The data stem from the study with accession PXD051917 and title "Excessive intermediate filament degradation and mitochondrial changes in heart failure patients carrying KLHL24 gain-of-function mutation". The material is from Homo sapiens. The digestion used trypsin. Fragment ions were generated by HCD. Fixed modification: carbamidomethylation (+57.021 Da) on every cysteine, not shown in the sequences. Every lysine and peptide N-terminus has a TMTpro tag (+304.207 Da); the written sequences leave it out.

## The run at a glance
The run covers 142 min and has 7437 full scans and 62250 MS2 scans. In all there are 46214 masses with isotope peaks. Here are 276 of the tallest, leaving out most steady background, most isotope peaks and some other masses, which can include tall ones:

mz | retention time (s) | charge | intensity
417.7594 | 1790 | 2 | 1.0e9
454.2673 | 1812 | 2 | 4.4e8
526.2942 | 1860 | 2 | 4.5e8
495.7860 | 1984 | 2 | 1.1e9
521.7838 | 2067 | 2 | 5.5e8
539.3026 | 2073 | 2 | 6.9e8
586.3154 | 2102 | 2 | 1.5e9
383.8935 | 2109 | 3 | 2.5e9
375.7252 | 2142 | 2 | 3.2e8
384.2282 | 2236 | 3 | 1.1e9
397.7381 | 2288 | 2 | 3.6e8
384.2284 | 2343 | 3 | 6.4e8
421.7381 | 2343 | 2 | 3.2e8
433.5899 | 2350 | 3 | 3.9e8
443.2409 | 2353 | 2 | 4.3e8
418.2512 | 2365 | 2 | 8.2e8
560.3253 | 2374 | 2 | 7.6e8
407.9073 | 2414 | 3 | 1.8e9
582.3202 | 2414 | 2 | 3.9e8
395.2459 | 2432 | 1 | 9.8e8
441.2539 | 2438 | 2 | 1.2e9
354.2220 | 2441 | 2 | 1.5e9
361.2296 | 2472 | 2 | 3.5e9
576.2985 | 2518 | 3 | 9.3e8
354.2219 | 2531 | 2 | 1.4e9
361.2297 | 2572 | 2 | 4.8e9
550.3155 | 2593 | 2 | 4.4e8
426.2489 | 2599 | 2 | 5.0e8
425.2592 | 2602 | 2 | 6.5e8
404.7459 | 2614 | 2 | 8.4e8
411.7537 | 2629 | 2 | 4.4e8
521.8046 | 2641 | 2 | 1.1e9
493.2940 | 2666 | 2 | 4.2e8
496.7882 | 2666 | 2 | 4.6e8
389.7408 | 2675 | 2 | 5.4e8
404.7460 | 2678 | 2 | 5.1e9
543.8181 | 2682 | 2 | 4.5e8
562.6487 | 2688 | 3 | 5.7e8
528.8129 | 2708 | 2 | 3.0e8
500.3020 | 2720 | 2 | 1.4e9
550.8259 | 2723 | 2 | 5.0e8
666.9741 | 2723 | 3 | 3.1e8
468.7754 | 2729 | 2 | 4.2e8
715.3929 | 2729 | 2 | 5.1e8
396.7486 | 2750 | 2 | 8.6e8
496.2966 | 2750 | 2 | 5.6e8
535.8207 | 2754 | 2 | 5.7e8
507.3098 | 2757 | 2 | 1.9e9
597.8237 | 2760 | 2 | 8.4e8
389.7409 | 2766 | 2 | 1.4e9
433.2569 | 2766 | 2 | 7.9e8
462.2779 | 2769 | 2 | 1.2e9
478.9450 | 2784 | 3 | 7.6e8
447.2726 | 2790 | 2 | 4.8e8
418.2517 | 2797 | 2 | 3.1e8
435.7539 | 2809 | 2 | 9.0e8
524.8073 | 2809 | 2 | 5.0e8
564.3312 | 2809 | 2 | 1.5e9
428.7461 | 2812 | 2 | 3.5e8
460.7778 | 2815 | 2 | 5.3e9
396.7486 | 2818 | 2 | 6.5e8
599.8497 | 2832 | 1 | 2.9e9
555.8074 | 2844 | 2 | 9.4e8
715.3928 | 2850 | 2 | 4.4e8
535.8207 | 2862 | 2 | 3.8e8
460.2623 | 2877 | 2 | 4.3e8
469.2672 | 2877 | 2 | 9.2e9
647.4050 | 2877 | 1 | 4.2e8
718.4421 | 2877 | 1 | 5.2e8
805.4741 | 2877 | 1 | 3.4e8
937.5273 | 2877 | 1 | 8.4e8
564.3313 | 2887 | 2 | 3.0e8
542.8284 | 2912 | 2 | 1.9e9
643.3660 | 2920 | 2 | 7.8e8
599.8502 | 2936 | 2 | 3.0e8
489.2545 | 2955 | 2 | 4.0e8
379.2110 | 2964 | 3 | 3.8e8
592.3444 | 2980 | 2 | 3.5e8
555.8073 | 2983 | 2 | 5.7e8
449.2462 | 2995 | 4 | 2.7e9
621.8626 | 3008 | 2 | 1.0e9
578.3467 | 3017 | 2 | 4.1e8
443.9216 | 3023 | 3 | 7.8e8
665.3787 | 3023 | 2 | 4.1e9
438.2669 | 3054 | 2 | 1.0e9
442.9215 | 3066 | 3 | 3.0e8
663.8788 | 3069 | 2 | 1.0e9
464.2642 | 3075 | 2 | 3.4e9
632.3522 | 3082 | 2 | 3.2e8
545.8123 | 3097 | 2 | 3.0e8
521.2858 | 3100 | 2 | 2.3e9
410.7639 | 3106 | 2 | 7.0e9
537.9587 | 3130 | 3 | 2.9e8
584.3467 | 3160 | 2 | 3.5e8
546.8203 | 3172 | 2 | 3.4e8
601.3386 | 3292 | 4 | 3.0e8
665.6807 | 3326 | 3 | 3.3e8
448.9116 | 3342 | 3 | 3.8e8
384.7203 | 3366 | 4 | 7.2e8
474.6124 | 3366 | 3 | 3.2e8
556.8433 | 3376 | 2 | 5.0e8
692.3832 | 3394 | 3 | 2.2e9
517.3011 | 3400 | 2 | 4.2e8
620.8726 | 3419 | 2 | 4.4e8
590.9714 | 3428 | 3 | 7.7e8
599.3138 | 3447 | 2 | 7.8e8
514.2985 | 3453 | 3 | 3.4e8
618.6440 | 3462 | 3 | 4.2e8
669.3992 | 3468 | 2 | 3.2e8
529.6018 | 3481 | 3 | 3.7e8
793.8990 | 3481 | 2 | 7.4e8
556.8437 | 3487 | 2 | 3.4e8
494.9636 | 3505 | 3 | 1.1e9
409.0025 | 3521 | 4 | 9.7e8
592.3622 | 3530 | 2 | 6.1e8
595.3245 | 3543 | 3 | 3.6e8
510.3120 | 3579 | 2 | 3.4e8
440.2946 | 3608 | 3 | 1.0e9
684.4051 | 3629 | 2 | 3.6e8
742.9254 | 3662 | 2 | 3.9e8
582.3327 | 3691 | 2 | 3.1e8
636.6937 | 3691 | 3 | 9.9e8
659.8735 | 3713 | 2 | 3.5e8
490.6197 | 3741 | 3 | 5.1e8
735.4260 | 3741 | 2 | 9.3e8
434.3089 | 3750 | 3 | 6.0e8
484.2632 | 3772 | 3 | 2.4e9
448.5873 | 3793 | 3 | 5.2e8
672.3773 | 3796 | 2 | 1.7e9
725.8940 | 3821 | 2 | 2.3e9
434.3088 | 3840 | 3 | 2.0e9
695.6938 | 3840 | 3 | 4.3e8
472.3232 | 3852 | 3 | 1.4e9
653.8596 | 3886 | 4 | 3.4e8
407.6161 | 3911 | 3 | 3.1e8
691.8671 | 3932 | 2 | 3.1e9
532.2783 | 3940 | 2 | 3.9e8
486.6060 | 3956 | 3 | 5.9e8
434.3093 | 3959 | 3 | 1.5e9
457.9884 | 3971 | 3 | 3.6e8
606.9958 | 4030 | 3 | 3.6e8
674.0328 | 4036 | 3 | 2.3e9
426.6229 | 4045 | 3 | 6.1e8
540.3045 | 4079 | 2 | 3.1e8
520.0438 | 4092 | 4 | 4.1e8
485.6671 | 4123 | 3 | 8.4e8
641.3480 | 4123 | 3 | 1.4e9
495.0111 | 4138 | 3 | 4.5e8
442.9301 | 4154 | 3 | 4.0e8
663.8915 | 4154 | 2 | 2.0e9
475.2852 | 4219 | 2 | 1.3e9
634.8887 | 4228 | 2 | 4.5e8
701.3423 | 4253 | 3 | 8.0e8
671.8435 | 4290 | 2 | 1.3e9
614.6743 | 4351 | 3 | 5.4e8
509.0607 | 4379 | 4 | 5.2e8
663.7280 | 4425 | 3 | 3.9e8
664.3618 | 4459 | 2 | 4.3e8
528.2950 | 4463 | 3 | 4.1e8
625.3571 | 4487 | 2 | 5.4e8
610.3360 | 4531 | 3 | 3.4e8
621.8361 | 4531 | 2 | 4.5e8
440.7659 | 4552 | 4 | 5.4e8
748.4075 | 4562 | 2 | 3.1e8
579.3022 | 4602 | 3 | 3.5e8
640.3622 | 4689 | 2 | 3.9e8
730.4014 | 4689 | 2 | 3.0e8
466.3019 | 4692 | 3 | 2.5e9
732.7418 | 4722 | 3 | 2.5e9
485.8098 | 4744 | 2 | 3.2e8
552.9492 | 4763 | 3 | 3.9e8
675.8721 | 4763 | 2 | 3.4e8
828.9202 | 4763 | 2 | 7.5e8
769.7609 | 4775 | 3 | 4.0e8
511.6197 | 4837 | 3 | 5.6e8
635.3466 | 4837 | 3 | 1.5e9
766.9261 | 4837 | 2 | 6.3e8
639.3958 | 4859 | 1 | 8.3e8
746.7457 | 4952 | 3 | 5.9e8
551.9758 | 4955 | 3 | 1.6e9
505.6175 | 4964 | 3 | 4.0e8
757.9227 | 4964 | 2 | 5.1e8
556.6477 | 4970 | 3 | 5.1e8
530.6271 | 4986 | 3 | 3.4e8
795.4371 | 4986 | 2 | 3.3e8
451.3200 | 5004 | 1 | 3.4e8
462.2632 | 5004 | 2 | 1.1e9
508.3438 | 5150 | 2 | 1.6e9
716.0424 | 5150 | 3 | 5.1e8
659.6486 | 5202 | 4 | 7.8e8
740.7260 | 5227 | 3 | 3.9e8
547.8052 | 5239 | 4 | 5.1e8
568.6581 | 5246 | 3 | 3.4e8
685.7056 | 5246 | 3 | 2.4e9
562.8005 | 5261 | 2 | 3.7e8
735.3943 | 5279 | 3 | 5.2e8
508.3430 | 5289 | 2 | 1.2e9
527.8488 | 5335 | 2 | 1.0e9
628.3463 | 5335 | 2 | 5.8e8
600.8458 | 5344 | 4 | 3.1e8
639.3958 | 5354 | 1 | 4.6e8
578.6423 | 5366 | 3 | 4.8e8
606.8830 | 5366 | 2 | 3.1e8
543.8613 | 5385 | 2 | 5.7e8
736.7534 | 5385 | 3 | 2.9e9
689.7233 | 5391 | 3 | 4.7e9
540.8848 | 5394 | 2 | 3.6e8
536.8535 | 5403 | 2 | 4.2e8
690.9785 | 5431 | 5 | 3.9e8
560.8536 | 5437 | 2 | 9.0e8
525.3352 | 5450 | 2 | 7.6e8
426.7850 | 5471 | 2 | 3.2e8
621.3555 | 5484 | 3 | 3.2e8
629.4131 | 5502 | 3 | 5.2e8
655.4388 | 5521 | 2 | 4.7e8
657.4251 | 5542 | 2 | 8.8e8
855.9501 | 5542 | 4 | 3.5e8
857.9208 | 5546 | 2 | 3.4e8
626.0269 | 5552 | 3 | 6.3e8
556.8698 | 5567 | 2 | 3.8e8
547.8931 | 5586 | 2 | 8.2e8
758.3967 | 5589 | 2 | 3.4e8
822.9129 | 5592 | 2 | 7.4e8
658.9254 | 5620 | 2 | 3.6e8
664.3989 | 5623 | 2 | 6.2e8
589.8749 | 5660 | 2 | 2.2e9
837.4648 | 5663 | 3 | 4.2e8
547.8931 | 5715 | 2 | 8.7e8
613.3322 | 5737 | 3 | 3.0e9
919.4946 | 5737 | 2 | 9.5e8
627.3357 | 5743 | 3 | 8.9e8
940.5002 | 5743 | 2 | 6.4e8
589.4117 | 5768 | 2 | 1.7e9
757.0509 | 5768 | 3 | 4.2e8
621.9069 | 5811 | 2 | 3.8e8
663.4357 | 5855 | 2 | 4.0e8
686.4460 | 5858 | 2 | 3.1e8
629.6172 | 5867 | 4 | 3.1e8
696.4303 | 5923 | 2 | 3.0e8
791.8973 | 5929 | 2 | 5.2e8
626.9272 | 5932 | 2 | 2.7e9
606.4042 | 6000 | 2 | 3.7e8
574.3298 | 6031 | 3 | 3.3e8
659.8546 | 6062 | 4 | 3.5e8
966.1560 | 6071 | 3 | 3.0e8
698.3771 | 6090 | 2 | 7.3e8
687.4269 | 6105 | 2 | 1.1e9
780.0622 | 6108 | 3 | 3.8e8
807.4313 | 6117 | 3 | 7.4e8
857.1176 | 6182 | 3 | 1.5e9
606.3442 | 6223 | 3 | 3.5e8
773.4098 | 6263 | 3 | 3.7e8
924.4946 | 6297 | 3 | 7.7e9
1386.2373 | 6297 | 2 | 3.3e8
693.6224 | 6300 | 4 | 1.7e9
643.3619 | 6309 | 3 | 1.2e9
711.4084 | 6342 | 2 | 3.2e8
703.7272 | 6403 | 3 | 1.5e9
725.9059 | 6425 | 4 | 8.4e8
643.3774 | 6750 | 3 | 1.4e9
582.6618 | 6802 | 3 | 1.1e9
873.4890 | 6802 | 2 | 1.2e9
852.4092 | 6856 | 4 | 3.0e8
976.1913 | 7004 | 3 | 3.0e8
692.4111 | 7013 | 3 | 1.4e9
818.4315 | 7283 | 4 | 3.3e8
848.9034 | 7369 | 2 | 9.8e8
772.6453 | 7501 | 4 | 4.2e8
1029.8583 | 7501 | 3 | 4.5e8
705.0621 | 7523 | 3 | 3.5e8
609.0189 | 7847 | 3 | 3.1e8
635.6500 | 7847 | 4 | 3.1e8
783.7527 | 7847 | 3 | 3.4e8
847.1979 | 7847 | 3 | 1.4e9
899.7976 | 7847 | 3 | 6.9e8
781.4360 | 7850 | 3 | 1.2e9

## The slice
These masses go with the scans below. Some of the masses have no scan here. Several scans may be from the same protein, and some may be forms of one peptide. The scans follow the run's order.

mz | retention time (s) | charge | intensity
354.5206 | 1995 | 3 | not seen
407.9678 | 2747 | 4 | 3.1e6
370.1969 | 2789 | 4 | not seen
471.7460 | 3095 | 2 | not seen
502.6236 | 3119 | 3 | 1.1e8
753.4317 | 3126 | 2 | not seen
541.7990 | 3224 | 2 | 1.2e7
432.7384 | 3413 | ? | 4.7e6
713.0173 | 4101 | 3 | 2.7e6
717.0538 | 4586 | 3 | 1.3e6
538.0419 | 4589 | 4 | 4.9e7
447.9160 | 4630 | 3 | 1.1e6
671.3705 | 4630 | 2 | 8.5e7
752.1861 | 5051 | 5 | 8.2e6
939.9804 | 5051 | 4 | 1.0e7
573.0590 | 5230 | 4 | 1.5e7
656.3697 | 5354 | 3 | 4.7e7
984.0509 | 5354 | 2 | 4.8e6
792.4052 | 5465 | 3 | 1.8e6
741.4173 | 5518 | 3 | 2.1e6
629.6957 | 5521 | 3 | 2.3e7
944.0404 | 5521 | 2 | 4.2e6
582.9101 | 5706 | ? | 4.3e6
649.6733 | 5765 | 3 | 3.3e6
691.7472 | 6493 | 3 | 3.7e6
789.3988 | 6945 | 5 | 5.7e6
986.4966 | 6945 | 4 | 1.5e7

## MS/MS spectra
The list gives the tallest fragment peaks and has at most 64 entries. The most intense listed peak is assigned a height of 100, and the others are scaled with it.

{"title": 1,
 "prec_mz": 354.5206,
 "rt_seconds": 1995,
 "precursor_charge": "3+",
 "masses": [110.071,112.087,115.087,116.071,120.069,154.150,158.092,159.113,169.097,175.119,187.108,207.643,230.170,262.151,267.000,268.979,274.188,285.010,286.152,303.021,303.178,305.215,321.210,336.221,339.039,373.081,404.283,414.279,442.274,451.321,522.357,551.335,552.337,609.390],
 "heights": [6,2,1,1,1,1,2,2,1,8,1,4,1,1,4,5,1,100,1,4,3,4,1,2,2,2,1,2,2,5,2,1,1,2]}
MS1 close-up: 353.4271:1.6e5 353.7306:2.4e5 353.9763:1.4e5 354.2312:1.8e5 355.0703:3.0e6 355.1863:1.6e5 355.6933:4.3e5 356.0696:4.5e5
Best match: HMADGAR
Est. probability: 0.90
From: Isoform 8 of YY1-associated protein 1 (YY1AP1, Q9H869-8) (or a close relative)
Ions assigned: H immonium = 110.071, R-NH3 immonium = 112.087, y1-NH3 = 158.092, y1 = 175.119, y3-NH3 = 286.152, y3 = 303.178, intact tag = 305.215, a1 = 414.279, b1 = 442.274

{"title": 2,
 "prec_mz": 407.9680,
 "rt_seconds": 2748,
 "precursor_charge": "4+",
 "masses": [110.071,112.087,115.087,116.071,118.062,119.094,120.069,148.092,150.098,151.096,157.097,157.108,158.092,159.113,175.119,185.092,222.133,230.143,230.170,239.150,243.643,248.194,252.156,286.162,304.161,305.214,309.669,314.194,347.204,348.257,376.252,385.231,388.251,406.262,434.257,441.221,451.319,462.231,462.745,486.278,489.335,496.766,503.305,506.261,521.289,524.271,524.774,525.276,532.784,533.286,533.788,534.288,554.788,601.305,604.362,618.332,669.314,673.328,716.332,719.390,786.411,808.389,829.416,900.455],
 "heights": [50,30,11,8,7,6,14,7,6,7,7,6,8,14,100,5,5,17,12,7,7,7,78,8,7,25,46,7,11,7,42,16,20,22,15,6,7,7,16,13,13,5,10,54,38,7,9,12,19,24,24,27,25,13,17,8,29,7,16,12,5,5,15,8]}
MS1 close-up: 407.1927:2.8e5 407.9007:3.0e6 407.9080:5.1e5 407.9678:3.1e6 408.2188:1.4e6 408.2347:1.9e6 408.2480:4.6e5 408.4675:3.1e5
Best match: TDPSVRPMHER
Est. probability: 0.99
From: OCIA domain-containing protein 1 (OCIAD1, Q9NX40)
Ions assigned: H immonium = 110.071, R-NH3 immonium = 112.087, y1-H2O = 157.108, y1-NH3 = 158.092, y1 = 175.119, y2 = 304.161, intact tag = 305.214, b1 = 406.262, y3 = 441.221, y7++ = 462.745, y8++ = 506.261, b2 = 521.289, y9++ = 554.788, y5 = 669.314, y6-NH3 = 808.389

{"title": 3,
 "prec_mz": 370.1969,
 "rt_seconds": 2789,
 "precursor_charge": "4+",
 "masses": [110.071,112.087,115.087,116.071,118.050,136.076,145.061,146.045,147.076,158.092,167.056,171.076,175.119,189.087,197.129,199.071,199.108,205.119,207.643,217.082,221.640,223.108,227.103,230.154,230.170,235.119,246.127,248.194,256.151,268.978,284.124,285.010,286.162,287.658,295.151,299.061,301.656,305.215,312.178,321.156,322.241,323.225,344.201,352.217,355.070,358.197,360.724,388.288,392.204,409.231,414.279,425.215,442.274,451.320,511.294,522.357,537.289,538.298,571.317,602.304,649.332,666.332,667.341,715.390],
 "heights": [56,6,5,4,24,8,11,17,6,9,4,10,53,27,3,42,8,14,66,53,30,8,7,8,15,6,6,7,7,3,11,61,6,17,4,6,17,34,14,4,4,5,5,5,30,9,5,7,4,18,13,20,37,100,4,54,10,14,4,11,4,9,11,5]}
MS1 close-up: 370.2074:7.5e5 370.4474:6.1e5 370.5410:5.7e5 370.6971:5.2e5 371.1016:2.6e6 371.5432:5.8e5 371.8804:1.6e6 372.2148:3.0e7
Best match: HCLPEGAPHR
Est. probability: 0.99
From: Nidogen-2 (NID2, Q14112)
Ions assigned: H immonium = 110.071, R-NH3 immonium = 112.087, y1-NH3 = 158.092, y1 = 175.119, y3++ = 205.119, b1++ = 221.640, internal PEG = 284.124, y2-NH3 = 295.151, b2++ = 301.656, intact tag = 305.215, y2 = 312.178, b3++ = 358.197, y3-NH3 = 392.204, y3 = 409.231, a1 = 414.279, b1 = 442.274, y5 = 537.289, b2 = 602.304, y6 = 666.332, b3 = 715.390

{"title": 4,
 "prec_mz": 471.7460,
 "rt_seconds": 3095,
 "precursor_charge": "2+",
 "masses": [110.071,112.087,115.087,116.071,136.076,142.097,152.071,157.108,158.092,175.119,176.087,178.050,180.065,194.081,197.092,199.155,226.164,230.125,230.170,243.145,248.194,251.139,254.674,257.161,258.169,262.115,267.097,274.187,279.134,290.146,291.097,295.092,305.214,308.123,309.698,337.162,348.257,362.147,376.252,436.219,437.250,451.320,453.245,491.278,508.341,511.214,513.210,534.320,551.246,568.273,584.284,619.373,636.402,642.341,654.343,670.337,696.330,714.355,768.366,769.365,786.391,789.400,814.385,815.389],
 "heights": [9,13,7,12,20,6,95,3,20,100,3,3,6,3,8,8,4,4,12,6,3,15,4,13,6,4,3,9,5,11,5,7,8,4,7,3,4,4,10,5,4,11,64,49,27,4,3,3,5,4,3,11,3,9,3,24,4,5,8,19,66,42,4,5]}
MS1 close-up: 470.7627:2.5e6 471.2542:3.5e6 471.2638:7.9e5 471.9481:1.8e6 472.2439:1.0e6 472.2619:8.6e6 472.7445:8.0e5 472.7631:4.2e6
Best match: unknown

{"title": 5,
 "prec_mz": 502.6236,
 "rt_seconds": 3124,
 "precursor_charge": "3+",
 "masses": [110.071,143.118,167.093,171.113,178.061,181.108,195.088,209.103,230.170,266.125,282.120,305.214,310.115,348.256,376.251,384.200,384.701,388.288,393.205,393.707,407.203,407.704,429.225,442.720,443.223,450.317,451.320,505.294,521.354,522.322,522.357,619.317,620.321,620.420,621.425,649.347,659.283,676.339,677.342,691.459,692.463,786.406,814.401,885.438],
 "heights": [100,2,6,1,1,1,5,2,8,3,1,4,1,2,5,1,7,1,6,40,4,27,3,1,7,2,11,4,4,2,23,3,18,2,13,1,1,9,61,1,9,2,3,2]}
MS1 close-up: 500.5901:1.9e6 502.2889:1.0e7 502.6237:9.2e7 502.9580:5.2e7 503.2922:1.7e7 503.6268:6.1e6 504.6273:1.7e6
Best match: AEDGHAVAK
Est. probability: 0.99
From: Lamin-B2 (LMNB2, Q03252)
Ions assigned: H immonium = 110.071, internal AV-CO = 143.118, internal GH-CO = 167.093, internal AV = 171.113, internal HA-CO = 181.108, internal GH = 195.088, internal HA = 209.103, internal GHA = 266.125, intact tag = 305.214, internal DGH = 310.115, a1 = 348.256, b1 = 376.251, b5++ = 407.704, b6++ = 443.223, y1 = 451.320, b2 = 505.294, y2 = 522.357, b3 = 620.321, y3 = 621.425, a4 = 649.347, b4 = 677.342, y4 = 692.463, a5 = 786.406, b5 = 814.401, b6 = 885.438

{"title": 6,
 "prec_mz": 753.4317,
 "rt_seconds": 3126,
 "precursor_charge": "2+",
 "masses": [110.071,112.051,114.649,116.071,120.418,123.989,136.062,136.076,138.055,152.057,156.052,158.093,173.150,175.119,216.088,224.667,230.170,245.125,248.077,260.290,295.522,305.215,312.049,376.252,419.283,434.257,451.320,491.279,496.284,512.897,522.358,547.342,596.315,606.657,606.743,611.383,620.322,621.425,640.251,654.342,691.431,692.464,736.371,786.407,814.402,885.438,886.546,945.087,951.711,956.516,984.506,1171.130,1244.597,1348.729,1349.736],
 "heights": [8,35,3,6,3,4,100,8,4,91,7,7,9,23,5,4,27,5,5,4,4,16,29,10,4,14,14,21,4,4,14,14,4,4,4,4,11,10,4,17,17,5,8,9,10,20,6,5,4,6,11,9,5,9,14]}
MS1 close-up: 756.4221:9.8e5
The same neutral mass as scan 5, in a different charge state and at about the same time. Recurring here: that scan's b1, b3, b5, b6, y1, y2, y3 and y4.
Best match: AEDGHAVAK
Est. probability: 0.98
From: Lamin-B2 (LMNB2, Q03252)
Ions assigned: H immonium = 110.071, intact tag = 305.215, b1 = 376.252, y1 = 451.320, y2 = 522.358, b3 = 620.322, y3 = 621.425, y4 = 692.464, a5 = 786.407, b5 = 814.402, b6 = 885.438, y6 = 886.546, a7 = 956.516, b7 = 984.506

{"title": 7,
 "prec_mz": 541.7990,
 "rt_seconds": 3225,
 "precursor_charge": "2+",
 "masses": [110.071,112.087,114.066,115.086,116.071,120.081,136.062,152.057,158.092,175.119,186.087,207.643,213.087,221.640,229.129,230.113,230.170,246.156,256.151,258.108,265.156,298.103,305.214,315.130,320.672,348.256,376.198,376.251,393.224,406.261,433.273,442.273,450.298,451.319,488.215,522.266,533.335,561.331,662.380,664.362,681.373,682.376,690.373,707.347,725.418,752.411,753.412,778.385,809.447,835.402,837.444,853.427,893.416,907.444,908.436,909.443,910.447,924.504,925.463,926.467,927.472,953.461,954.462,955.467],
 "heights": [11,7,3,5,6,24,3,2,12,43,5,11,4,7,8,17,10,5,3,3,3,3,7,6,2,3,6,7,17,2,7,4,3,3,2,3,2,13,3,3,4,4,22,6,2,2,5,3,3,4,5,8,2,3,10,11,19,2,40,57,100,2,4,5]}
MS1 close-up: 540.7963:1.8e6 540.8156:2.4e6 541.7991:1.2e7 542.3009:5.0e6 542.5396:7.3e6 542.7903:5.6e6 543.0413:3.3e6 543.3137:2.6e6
Best match: AGQEFAR
Est. probability: 0.99
From: Protein O-glucosyltransferase 2 (POGLUT2, Q6UW63)
Ions assigned: R-NH3 immonium = 112.087, F immonium = 120.081, y1-NH3 = 158.092, y1 = 175.119, y2-NH3 = 229.129, y2 = 246.156, intact tag = 305.214, internal GQE = 315.130, a1 = 348.256, y3-NH3 = 376.198, b1 = 376.251, y3 = 393.224, b2 = 433.273, y4 = 522.266, a3 = 533.335, b3 = 561.331, a4 = 662.380, b4 = 690.373, y6 = 707.347, a5 = 809.447, b5 = 837.444

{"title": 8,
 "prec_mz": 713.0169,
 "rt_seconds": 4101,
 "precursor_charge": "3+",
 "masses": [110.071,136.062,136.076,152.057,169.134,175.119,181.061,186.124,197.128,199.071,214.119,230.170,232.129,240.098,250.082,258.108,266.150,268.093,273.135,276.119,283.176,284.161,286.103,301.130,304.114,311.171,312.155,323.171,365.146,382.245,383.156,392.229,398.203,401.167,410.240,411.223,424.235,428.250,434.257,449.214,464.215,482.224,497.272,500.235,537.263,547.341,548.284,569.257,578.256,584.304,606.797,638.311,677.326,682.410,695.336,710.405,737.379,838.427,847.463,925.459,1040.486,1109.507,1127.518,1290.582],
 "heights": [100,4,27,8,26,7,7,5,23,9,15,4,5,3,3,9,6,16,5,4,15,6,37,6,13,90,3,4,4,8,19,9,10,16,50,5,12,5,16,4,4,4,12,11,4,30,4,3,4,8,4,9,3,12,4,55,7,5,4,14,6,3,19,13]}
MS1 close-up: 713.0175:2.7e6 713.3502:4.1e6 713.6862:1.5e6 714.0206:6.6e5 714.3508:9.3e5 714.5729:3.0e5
Best match: ELYHYSDSTVTSTSSR
Est. probability: 0.99
From: Nidogen-2 (NID2, Q14112)
Ions assigned: H immonium = 110.071, Y immonium = 136.076, y1 = 175.119, internal STS-H2O = 258.108, internal YH-CO = 273.135, internal STS = 276.119, internal DST-H2O = 286.103, internal YH = 301.130, internal DST = 304.114, b4++ = 424.235, b1 = 434.257, y5 = 537.263, b2 = 547.341, b7++ = 606.797, y6 = 638.311, a3 = 682.410, b3 = 710.405, y7 = 737.379, y8 = 838.427, b4 = 847.463, y9 = 925.459, y10 = 1040.486, y11-H2O = 1109.507, y11 = 1127.518, y12 = 1290.582

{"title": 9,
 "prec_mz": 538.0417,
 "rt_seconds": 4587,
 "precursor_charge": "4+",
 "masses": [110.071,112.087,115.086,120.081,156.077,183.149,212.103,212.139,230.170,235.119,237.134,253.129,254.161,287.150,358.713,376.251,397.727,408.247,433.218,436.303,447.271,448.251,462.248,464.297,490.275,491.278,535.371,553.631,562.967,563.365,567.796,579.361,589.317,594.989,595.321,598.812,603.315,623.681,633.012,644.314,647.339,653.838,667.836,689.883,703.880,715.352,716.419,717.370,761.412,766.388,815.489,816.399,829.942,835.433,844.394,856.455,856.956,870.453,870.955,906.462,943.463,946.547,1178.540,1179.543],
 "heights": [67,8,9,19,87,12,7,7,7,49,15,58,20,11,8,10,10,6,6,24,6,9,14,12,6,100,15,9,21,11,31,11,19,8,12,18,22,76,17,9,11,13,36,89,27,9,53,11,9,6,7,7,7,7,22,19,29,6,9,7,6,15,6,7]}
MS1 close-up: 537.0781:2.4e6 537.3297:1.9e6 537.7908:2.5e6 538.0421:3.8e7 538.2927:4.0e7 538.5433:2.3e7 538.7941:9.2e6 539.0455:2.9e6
Best match: ADFREPNAEVPRPIPH
Est. probability: 0.99
From: OCIA domain-containing protein 1 (OCIAD1, Q9NX40)
Ions assigned: H immonium = 110.071, R-NH3 immonium = 112.087, F immonium = 120.081, y1 = 156.077, internal PN = 212.103, y2-H2O = 235.119, y2 = 253.129, internal PR = 254.161, y6++ = 358.713, b1 = 376.251, b4++ = 397.727, y7++ = 408.247, internal FRE = 433.218, b5++ = 462.248, internal PRPI = 464.297, b2 = 491.278, y14+++ = 553.631, b12+++ = 562.967, b7++ = 567.796, b13+++ = 595.321, b8++ = 603.315, b14+++ = 633.012, b9++ = 667.836, y6 = 716.419, b10++ = 717.370, y7 = 815.489, y14++ = 829.942, b12-NH3++ = 835.433, b5-NH3 = 906.462

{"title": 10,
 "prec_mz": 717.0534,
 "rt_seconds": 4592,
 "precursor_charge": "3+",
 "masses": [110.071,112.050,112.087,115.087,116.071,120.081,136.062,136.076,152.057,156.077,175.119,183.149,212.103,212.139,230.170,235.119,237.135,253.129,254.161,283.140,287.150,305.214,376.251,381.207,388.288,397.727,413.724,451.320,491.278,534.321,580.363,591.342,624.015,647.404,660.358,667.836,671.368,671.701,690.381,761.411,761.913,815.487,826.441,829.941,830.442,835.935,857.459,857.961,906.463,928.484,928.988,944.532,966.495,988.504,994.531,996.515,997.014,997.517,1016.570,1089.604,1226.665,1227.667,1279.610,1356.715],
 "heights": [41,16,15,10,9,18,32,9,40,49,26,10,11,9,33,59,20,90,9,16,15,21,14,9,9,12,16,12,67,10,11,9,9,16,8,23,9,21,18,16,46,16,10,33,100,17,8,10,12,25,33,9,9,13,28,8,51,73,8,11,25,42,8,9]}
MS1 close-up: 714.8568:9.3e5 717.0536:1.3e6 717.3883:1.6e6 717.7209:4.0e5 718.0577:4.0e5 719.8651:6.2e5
The same neutral mass as scan 9, in a different charge state and at about the same time. The peaks in common include scan 9's b1, b2, b4++, b9++, y1, y2, y7 and y14++.
Best match: ADFREPNAEVPRPIPH
Est. probability: 0.99
From: OCIA domain-containing protein 1 (OCIAD1, Q9NX40)
Ions assigned: H immonium = 110.071, R-NH3 immonium = 112.087, F immonium = 120.081, y1 = 156.077, y2-H2O = 235.119, y2 = 253.129, internal PNA = 283.140, intact tag = 305.214, b1 = 376.251, b4++ = 397.727, b2 = 491.278, b9++ = 667.836, y7 = 815.487, y14++ = 829.941, b5-NH3 = 906.463, y8 = 944.532, y11 = 1226.665

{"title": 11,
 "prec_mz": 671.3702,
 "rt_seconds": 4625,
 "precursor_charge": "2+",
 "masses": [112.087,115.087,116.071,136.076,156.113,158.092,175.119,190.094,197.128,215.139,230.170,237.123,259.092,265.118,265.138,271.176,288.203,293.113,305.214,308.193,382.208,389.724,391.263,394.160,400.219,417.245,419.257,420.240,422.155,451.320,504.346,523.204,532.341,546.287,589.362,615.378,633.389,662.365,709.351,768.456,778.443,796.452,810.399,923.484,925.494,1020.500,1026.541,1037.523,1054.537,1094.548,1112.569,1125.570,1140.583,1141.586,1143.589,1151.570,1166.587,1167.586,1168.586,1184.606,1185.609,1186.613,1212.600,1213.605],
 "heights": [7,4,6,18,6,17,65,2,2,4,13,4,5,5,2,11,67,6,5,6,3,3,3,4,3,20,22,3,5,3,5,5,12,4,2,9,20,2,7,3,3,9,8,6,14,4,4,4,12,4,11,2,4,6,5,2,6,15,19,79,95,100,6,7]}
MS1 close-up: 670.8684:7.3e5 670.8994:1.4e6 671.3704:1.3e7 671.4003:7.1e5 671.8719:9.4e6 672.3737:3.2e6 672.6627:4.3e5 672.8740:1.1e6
Best match: NITYEELR
Est. probability: 0.99
From: OCIA domain-containing protein 1 (OCIAD1, Q9NX40)
Ions assigned: R-NH3 immonium = 112.087, Y immonium = 136.076, y1-NH3 = 158.092, y1 = 175.119, internal IT-H2O = 197.128, internal IT = 215.139, internal TY-CO = 237.123, internal EE = 259.092, internal TY = 265.118, y2-NH3 = 271.176, y2 = 288.203, internal YE = 293.113, intact tag = 305.214, a1 = 391.263, internal TYE = 394.160, y3-NH3 = 400.219, y3 = 417.245, b1 = 419.257, internal YEE = 422.155, a2 = 504.346, internal TYEE = 523.204, b2 = 532.341, y4 = 546.287, b3-H2O = 615.378, b3 = 633.389, precursor-H2O++ = 662.365, y5 = 709.351, a4 = 768.456, b4-H2O = 778.443, b4 = 796.452, y6 = 810.399, y7 = 923.484, b5 = 925.494, a6 = 1026.541, b6 = 1054.537

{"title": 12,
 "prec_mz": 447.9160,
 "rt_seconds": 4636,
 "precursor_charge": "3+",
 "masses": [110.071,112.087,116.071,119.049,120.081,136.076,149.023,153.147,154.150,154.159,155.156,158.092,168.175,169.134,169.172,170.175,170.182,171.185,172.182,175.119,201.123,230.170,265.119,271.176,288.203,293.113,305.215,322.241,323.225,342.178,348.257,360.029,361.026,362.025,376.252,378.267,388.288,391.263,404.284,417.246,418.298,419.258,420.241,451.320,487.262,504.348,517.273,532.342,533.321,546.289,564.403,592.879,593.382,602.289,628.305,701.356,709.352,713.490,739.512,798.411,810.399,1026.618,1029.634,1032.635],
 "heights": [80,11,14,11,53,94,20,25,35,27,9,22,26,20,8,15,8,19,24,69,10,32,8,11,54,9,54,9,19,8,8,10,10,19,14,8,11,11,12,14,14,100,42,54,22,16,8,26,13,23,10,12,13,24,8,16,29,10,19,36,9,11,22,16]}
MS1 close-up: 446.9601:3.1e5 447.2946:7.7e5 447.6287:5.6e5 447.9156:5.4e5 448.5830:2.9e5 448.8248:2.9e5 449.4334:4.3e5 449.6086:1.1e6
The same neutral mass as scan 11, in a different charge state and at about the same time. Recurring here: scan 11's b1, b2, y1, y2, y3, y4, y5 and y6.
Best match: NITYEELR
Est. probability: 0.99
From: OCIA domain-containing protein 1 (OCIAD1, Q9NX40)
Ions assigned: R-NH3 immonium = 112.087, Y immonium = 136.076, y1-NH3 = 158.092, y1 = 175.119, y2-NH3 = 271.176, y2 = 288.203, intact tag = 305.215, a1 = 391.263, y3 = 417.246, b1 = 419.258, a2 = 504.348, b2 = 532.342, y4 = 546.289, y5 = 709.352, y6 = 810.399

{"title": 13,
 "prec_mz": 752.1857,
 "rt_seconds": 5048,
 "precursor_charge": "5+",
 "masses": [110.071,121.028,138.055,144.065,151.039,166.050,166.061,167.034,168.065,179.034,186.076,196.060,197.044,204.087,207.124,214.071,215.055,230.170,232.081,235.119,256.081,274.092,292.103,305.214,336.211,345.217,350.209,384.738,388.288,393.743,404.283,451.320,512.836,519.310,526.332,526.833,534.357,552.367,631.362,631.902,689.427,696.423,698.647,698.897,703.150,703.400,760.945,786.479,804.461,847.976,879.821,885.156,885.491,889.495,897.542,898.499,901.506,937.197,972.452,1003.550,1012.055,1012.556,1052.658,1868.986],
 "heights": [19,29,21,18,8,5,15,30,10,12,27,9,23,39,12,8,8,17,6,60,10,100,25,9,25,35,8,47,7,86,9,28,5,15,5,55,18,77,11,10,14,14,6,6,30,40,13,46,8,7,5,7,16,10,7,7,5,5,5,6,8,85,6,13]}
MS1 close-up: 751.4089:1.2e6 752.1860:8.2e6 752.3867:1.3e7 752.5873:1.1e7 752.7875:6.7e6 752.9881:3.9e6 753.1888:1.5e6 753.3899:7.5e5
Best match: VDTKPLEESSTLDPHTK plus O-linked sugar of composition HexNAc1Hex1NeuAc2 (+947.323 Da), site not determined
Est. probability: 0.90
From: Nidogen-2 (NID2, Q14112)
Ions assigned: H immonium = 110.071, HexNAc fragment = 138.055, HexNAc fragment = 144.065, HexNAc-2H2O = 168.065, HexNAc-H2O = 186.076, HexNAc = 204.087, internal PH-CO = 207.124, internal PH = 235.119, NeuAc-H2O = 274.092, NeuAc = 292.103, intact tag = 305.214, y3-H2O++ = 336.211, y3++ = 345.217, y4-H2O++ = 384.738, y4++ = 393.743, b1 = 404.283, y1 = 451.320, b2 = 519.310, b4++ = 526.833, y2-H2O = 534.357, y2 = 552.367, b6++ = 631.902, y3 = 689.427, b7++ = 696.423, Y0++++ = 703.150, Y0++++ iso1 = 703.400, b8++ = 760.945, y4 = 786.479, b9++ = 804.461, b10++ = 847.976, b11-H2O++ = 889.495, b11++ = 898.499, y5 = 901.506, Y0+++ = 937.197, b13-H2O++ = 1003.550, b13++ = 1012.556, b4 = 1052.658

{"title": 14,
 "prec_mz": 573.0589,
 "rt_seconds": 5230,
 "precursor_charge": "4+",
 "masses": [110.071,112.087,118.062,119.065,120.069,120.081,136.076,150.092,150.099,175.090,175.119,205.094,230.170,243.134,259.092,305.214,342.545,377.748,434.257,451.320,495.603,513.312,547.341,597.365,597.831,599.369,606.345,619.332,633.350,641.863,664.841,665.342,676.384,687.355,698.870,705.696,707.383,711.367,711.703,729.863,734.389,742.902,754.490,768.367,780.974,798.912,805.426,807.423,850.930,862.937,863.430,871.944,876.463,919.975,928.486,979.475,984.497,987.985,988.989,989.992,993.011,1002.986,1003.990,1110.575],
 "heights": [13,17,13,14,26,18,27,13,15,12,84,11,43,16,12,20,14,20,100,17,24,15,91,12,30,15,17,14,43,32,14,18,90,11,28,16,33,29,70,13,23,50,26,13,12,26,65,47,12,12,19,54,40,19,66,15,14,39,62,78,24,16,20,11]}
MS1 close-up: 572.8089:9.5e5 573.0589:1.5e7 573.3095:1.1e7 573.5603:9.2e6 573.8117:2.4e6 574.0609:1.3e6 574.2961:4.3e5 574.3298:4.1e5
Best match: ELEEAMAGERDKFR
Est. probability: 0.99
From: Lamin-B2 (LMNB2, Q03252)
Ions assigned: R-NH3 immonium = 112.087, F immonium = 120.081, y1 = 175.119, internal LE = 243.134, internal EE = 259.092, intact tag = 305.214, y5+++ = 342.545, y3++ = 377.748, b1 = 434.257, y10+++ = 495.603, y5++ = 513.312, b2 = 547.341, y7-NH3++ = 597.831, y7++ = 606.345, y13+++ = 619.332, y8-NH3++ = 633.350, y8++ = 641.863, b3 = 676.384, y9-NH3++ = 698.870, y9++ = 707.383, y10-NH3++ = 734.389, y10++ = 742.902, y3 = 754.490, b11++ = 768.367, y11-NH3++ = 798.912, b4 = 805.426, y11++ = 807.423, y12-H2O++ = 862.937, y12-NH3++ = 863.430, y12++ = 871.944, b5 = 876.463, y13-NH3++ = 919.975, y13++ = 928.486

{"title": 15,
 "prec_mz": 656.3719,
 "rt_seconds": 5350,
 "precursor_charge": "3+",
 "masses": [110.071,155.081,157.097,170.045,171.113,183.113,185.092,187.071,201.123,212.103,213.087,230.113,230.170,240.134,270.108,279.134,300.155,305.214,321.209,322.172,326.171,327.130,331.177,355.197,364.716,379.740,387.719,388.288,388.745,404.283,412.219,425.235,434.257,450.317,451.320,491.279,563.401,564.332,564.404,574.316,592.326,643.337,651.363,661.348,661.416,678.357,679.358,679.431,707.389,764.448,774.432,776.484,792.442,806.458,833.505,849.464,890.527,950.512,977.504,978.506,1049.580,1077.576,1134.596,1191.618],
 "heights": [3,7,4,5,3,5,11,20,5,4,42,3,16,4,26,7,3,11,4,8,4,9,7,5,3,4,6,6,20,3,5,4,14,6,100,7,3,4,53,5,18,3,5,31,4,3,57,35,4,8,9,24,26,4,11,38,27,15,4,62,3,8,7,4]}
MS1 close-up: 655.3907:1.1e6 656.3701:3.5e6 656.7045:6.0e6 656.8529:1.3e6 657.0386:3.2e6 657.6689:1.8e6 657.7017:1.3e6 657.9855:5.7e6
Best match: EGTSLGEVGGPDLK
Est. probability: 0.99
From: Nidogen-2 (NID2, Q14112)
Ions assigned: internal GP = 155.081, internal VG = 157.097, internal LG = 171.113, internal SL-H2O = 183.113, internal PD-CO = 185.092, internal GE = 187.071, internal SL = 201.123, internal GGP = 212.103, internal PD = 213.087, internal GPD = 270.108, internal LGE = 300.155, intact tag = 305.214, internal PDL = 326.171, internal GGPD = 327.130, y4-H2O++ = 379.740, y4++ = 388.745, b1 = 434.257, y1 = 451.320, b2 = 491.279, a3 = 564.332, y2 = 564.404, b3-H2O = 574.316, b3 = 592.326, a4 = 651.363, b4-H2O = 661.348, y3-H2O = 661.416, b4 = 679.358, y3 = 679.431, a5 = 764.448, b5-H2O = 774.432, y4 = 776.484, b5 = 792.442, y5 = 833.505, b6 = 849.464, y6 = 890.527, a7 = 950.512, b7 = 978.506, a8 = 1049.580, b8 = 1077.576, b9 = 1134.596, b10 = 1191.618

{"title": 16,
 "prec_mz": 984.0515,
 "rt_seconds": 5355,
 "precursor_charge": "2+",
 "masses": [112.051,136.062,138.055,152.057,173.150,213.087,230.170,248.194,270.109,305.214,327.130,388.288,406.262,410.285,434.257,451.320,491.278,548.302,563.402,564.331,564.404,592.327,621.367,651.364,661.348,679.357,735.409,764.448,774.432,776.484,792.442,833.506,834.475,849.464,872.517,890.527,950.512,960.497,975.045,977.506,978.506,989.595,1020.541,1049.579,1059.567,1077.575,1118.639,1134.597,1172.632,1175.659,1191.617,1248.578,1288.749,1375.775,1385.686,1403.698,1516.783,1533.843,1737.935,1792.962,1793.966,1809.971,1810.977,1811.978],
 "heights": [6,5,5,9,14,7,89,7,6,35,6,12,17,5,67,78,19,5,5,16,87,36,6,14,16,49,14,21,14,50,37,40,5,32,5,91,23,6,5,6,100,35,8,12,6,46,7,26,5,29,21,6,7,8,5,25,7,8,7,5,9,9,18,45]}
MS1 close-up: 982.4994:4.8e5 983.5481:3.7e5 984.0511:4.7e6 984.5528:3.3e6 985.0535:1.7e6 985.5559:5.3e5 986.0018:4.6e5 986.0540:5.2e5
Same neutral mass as scan 15, in a different charge state and at about the same time. Recurring here: that scan's b8, b9, b10, y1, y2, y4, y5 and y6.
Best match: EGTSLGEVGGPDLK
Est. probability: 0.99
From: Nidogen-2 (NID2, Q14112)
Ions assigned: internal PD = 213.087, internal GPD = 270.109, intact tag = 305.214, internal GGPD = 327.130, a1 = 406.262, b1 = 434.257, y1 = 451.320, b2 = 491.278, a3 = 564.331, y2 = 564.404, b3 = 592.327, a4 = 651.364, b4-H2O = 661.348, b4 = 679.357, a5 = 764.448, b5-H2O = 774.432, y4 = 776.484, b5 = 792.442, y5 = 833.506, b6 = 849.464, y6-H2O = 872.517, y6 = 890.527, a7 = 950.512, b7-H2O = 960.497, precursor-H2O++ = 975.045, b7 = 978.506, y7 = 989.595, a8 = 1049.579, b8-H2O = 1059.567, b8 = 1077.575, y8 = 1118.639, b9 = 1134.597, y9 = 1175.659, b10 = 1191.617, y10 = 1288.749, y11 = 1375.775, b12-H2O = 1385.686, b12 = 1403.698, b13 = 1516.783, y13 = 1533.843

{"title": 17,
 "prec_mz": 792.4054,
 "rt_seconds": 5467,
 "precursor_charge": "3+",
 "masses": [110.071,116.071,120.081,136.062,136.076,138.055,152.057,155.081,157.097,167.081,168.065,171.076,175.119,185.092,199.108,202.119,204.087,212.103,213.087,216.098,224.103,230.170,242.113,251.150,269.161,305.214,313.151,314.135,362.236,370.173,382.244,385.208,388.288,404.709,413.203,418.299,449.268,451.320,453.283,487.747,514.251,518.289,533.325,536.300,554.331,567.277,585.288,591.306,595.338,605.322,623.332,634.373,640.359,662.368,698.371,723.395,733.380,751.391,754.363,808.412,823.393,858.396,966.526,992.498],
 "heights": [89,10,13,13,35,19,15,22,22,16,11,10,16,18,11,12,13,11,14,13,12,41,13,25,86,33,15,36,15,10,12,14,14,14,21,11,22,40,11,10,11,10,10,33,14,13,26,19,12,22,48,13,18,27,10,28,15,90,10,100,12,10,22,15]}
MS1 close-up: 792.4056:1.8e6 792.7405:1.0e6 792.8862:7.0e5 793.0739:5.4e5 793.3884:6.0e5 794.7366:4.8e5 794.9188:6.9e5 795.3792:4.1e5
Best match: GSSSQGPSQTSTPTDVTAIHL
Est. probability: 0.99
From: G1/S-specific cyclin-D3 (CCND3, P30281)
Ions assigned: H immonium = 110.071, internal GP = 155.081, internal PS-CO = 157.097, internal PS-H2O = 167.081, internal PS = 185.092, internal TP = 199.108, internal SQ = 216.098, internal GPS-H2O = 224.103, internal GPS = 242.113, y2-H2O = 251.150, y2 = 269.161, intact tag = 305.214, internal PSQ = 313.151, internal PTD = 314.135, b1 = 362.236, internal SQGP = 370.173, y3 = 382.244, internal PTDV = 413.203, b2 = 449.268, y4 = 453.283, internal PTDVT = 514.251, b3-H2O = 518.289, b3 = 536.300, y5 = 554.331, internal PTDVTA = 585.288, a4 = 595.338, b4-H2O = 605.322, b4 = 623.332, a5 = 723.395, b5-H2O = 733.380, b5 = 751.391, b6 = 808.412, y9 = 966.526, b8 = 992.498

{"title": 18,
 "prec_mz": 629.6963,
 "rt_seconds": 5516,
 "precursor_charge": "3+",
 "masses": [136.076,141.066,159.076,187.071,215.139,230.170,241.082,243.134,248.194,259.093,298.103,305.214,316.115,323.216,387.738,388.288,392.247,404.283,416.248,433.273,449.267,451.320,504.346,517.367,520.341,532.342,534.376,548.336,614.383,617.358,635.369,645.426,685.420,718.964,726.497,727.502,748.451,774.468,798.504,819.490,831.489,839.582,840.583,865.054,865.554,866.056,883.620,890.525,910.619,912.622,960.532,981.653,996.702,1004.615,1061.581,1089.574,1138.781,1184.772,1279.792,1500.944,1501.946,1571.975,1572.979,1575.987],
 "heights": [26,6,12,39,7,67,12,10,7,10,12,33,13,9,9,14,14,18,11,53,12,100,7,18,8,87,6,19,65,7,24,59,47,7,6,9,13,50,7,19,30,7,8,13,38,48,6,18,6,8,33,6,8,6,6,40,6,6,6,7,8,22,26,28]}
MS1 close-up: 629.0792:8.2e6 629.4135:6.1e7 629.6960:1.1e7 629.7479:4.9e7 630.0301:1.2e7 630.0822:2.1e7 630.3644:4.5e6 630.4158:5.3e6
Best match: QVLEGEEIAYK
Est. probability: 0.99
From: Lamin-B2 (LMNB2, Q03252)
Ions assigned: Y immonium = 136.076, internal EG-CO = 159.076, internal EG = 187.071, internal LE-CO = 215.139, internal EE-H2O = 241.082, internal LE = 243.134, internal EE = 259.093, internal EGE-H2O = 298.103, intact tag = 305.214, internal EGE = 316.115, b1 = 433.273, y1 = 451.320, a2 = 504.346, b2 = 532.342, y2 = 614.383, b3 = 645.426, y3 = 685.420, b4 = 774.468, y4 = 798.504, b5 = 831.489, b6 = 960.532, a7 = 1061.581, b7 = 1089.574
Probably co-isolated: SGVSLAALKK, 3+, precursor 629.41. Ions: b2 = 449.267, b3 = 548.336, b4 = 635.369, b5 = 748.451, b6 = 819.490, y2 = 883.620, b7 = 890.525, y3 = 996.702, y5 = 1138.781

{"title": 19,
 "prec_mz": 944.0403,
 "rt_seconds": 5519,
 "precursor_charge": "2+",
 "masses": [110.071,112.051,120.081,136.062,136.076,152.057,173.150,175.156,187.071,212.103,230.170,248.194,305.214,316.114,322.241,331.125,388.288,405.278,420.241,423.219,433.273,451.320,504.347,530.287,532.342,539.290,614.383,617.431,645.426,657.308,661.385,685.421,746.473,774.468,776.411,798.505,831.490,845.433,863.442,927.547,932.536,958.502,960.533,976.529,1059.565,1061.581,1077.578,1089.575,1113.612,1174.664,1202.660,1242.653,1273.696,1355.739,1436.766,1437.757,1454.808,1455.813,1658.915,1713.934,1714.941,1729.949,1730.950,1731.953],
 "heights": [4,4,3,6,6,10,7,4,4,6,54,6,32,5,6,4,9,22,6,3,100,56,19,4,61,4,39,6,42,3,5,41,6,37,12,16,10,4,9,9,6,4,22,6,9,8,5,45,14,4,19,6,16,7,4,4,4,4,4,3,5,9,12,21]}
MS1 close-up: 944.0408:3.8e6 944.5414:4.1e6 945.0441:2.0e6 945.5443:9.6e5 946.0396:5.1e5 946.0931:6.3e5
The same neutral mass as scan 18, at another charge and at about the same time. Shared peaks include scan 18's b4, b5, b6, b7, y1, y2, y3 and y4.
Best match: QVLEGEEIAYK
Est. probability: 0.99
From: Lamin-B2 (LMNB2, Q03252)
Ions assigned: Y immonium = 136.076, internal EG = 187.071, intact tag = 305.214, internal EGE = 316.114, a1 = 405.278, b1 = 433.273, y1 = 451.320, a2 = 504.347, b2 = 532.342, y2 = 614.383, a3 = 617.431, b3 = 645.426, y3 = 685.421, a4 = 746.473, b4 = 774.468, y4 = 798.505, b5 = 831.490, y5 = 927.547, a6 = 932.536, b6 = 960.533, a7 = 1061.581, b7 = 1089.575, y7 = 1113.612, a8 = 1174.664, b8 = 1202.660, y8 = 1242.653, b9 = 1273.696, y9 = 1355.739, b10 = 1436.766, y10 = 1454.808, y10 iso1 = 1455.813

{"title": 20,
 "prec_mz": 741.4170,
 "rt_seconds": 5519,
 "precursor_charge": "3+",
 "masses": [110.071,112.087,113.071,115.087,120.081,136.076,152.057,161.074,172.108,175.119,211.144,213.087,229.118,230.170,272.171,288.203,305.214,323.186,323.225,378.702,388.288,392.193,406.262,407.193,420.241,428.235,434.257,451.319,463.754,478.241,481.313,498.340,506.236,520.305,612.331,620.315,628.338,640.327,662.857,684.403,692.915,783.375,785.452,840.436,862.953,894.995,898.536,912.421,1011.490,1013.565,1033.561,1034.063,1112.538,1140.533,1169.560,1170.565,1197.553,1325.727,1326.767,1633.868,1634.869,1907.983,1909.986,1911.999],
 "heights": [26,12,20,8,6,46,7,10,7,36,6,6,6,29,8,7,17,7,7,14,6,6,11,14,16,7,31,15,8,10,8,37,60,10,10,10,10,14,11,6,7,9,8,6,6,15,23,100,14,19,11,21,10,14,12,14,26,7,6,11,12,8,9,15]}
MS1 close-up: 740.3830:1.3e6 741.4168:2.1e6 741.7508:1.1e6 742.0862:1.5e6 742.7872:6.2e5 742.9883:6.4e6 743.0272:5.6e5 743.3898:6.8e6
Best match: EPMKDDITGEPLIR
Est. probability: 0.99
From: Adenylate kinase 2, mitochondrial (AK2, P54819)
Ions assigned: R-NH3 immonium = 112.087, y1 = 175.119, y2 = 288.203, intact tag = 305.214, a1 = 406.262, b1 = 434.257, y4-NH3 = 481.313, y4 = 498.340, b6++ = 662.857, y6 = 684.403, y7 = 785.452, b10++ = 862.953, y13++ = 894.995, y8 = 898.536, y9 = 1013.565

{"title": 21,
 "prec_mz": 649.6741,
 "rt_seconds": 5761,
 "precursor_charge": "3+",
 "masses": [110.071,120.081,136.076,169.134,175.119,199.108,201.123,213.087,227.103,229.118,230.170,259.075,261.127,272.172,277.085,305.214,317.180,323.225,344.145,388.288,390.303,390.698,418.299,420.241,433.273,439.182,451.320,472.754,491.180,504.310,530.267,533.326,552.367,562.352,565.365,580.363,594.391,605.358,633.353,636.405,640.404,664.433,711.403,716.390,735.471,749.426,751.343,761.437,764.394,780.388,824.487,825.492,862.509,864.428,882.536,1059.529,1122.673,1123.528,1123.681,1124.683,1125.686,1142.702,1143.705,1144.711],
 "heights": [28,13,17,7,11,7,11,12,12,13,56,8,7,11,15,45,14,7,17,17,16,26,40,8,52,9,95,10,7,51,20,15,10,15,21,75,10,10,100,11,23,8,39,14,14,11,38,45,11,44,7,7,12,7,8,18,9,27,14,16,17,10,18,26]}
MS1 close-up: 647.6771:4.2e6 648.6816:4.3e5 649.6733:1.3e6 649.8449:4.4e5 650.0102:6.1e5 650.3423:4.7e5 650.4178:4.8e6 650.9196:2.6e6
Best match: QAEM(+15.99)LDDLMEK
Est. probability: 0.99
From: Adenylate kinase 2, mitochondrial (AK2, P54819)
Ions assigned: intact tag = 305.214, internal LDD = 344.145, b1 = 433.273, y1 = 451.320, internal M(+15.99)LDD = 491.180, b2 = 504.310, y2-H2O = 562.352, y2 = 580.363, a3 = 605.358, b3 = 633.353, y3 = 711.403, b4-CH4SO = 716.390, b4 = 780.388, y4 = 824.487, b7-CH4SO = 1059.529, b7 = 1123.528

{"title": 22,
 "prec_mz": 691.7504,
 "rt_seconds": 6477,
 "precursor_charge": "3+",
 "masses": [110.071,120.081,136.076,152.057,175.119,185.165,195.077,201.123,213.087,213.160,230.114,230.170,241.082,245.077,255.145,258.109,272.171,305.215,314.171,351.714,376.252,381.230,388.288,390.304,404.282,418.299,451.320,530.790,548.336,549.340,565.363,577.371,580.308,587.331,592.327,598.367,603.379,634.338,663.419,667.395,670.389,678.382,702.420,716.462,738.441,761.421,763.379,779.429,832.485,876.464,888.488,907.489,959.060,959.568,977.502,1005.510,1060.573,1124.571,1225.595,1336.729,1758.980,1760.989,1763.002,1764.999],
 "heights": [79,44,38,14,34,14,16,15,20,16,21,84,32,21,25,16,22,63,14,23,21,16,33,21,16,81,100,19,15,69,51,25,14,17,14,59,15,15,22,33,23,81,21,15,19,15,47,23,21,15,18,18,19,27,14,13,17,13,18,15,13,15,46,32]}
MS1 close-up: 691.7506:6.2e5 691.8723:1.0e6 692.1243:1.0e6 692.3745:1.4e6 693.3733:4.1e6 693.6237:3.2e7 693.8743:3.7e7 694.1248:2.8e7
Best match: KVLFYTDLVNPR
Est. probability: 0.99
From: Nidogen-2 (NID2, Q14112)
Ions assigned: F immonium = 120.081, Y immonium = 136.076, y1 = 175.119, y2-NH3 = 255.145, y2 = 272.171, intact tag = 305.215, y5 = 598.367, b7++ = 738.441, y8 = 977.502, y9 = 1124.571, y11 = 1336.729
Probably co-isolated: LMETQEEDVVLLTAGEHNK, 4+, precursor 691.87. Ions: y1 = 451.320, b2 = 549.340, y2 = 565.363, b3 = 678.382, y3 = 702.420, b4 = 779.429, y5 = 888.488, b5 = 907.489, y7 = 1060.573

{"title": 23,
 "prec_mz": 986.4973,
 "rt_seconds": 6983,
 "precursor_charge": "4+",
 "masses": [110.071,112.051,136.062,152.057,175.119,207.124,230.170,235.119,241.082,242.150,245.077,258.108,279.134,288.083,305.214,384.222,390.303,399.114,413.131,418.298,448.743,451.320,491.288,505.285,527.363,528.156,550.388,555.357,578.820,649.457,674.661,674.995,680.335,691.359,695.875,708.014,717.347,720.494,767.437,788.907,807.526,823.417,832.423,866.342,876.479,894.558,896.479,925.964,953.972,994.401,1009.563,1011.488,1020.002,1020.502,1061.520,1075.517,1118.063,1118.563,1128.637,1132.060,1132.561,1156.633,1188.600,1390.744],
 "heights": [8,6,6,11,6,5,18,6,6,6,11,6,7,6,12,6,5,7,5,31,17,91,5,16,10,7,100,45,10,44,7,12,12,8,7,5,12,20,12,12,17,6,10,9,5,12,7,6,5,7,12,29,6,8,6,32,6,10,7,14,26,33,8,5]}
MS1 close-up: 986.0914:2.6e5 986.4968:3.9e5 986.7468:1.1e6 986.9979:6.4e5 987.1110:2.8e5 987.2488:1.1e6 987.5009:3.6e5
Best match: LHPDELFPHGESWGDQLLQEGDDESSAVVK
Est. probability: 0.99
From: Nidogen-2 (NID2, Q14112)
Ions assigned: H immonium = 110.071, internal HP-CO = 207.124, internal HP = 235.119, internal QL = 242.150, internal DE = 245.077, internal QE = 258.108, internal GDD = 288.083, intact tag = 305.214, b4++ = 384.222, a1 = 390.303, b1 = 418.298, b5++ = 448.743, y1 = 451.320, b6++ = 505.285, a2 = 527.363, y2 = 550.388, b2 = 555.357, b7++ = 578.820, y3 = 649.457, b15+++ = 674.661, b15+++ iso1 = 674.995, b9++ = 695.875, b16+++ = 717.347, y4 = 720.494, b4 = 767.437, b11++ = 788.907, y5 = 807.526, b12-H2O++ = 823.417, b12++ = 832.423, y6 = 894.558, b5 = 896.479, b14++ = 953.972, b6 = 1009.563, b15++ = 1011.488, b16++ = 1075.517, a7 = 1128.637, b17++ = 1132.060, b17++ iso1 = 1132.561, b7 = 1156.633, b18++ = 1188.600, b9 = 1390.744

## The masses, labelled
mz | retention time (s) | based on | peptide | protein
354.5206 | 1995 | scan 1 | HMADGAR | YY1AP1 (or a close relative)
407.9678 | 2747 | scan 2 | TDPSVRPMHER | OCIAD1
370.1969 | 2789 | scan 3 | HCLPEGAPHR | NID2
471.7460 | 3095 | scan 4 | unknown | -
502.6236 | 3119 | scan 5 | AEDGHAVAK | LMNB2
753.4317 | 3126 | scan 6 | AEDGHAVAK | LMNB2
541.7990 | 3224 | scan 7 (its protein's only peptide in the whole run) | AGQEFAR | POGLUT2 (rests on one peptide)
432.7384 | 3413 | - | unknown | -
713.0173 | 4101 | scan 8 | ELYHYSDSTVTSTSSR | NID2
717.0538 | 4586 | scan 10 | ADFREPNAEVPRPIPH | OCIAD1
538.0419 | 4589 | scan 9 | ADFREPNAEVPRPIPH | OCIAD1
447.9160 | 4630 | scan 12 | NITYEELR | OCIAD1
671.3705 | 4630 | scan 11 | NITYEELR | OCIAD1
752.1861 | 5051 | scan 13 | VDTKPLEESSTLDPHTK, carrying O-linked sugar of composition HexNAc1Hex1NeuAc2 (+947.323 Da) at an undetermined site | NID2
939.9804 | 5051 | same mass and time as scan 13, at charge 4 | VDTKPLEESSTLDPHTK, carrying O-linked sugar of composition HexNAc1Hex1NeuAc2 (+947.323 Da) at an undetermined site | NID2
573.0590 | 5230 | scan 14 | ELEEAMAGERDKFR | LMNB2
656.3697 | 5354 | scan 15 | EGTSLGEVGGPDLK | NID2
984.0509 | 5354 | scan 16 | EGTSLGEVGGPDLK | NID2
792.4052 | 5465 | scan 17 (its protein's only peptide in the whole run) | GSSSQGPSQTSTPTDVTAIHL | CCND3 (rests on one peptide)
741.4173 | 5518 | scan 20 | EPMKDDITGEPLIR | AK2
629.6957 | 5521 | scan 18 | QVLEGEEIAYK | LMNB2
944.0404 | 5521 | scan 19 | QVLEGEEIAYK | LMNB2
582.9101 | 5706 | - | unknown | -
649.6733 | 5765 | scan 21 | QAEM(+15.99)LDDLMEK | AK2
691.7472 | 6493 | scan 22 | KVLFYTDLVNPR | NID2
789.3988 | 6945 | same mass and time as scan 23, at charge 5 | LHPDELFPHGESWGDQLLQEGDDESSAVVK | NID2
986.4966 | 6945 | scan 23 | LHPDELFPHGESWGDQLLQEGDDESSAVVK | NID2

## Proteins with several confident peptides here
- Scans 2, 9, 10, 11 and 12: 3 peptides of OCIA domain-containing protein 1 (OCIAD1, Q9NX40). These scans cover residues 5-20, 196-203 and 218-228 of its 245 residues.
- Scans 3, 8, 13, 15, 16, 22 and 23: 6 peptides of Nidogen-2 (NID2, Q14112). These scans cover residues 31-60, 350-380, 522-531, 668-683 and 1221-1232 of its 1375 residues.
- Scans 5, 6, 14, 18 and 19: 3 peptides of Lamin-B2 (LMNB2, Q03252). These scans cover residues 187-195, 337-350 and 506-516 of its 620 residues.
- Scans 20 and 21: 2 peptides of Adenylate kinase 2, mitochondrial (AK2, P54819). These scans cover residues 107-117 and 161-174 of its 239 residues.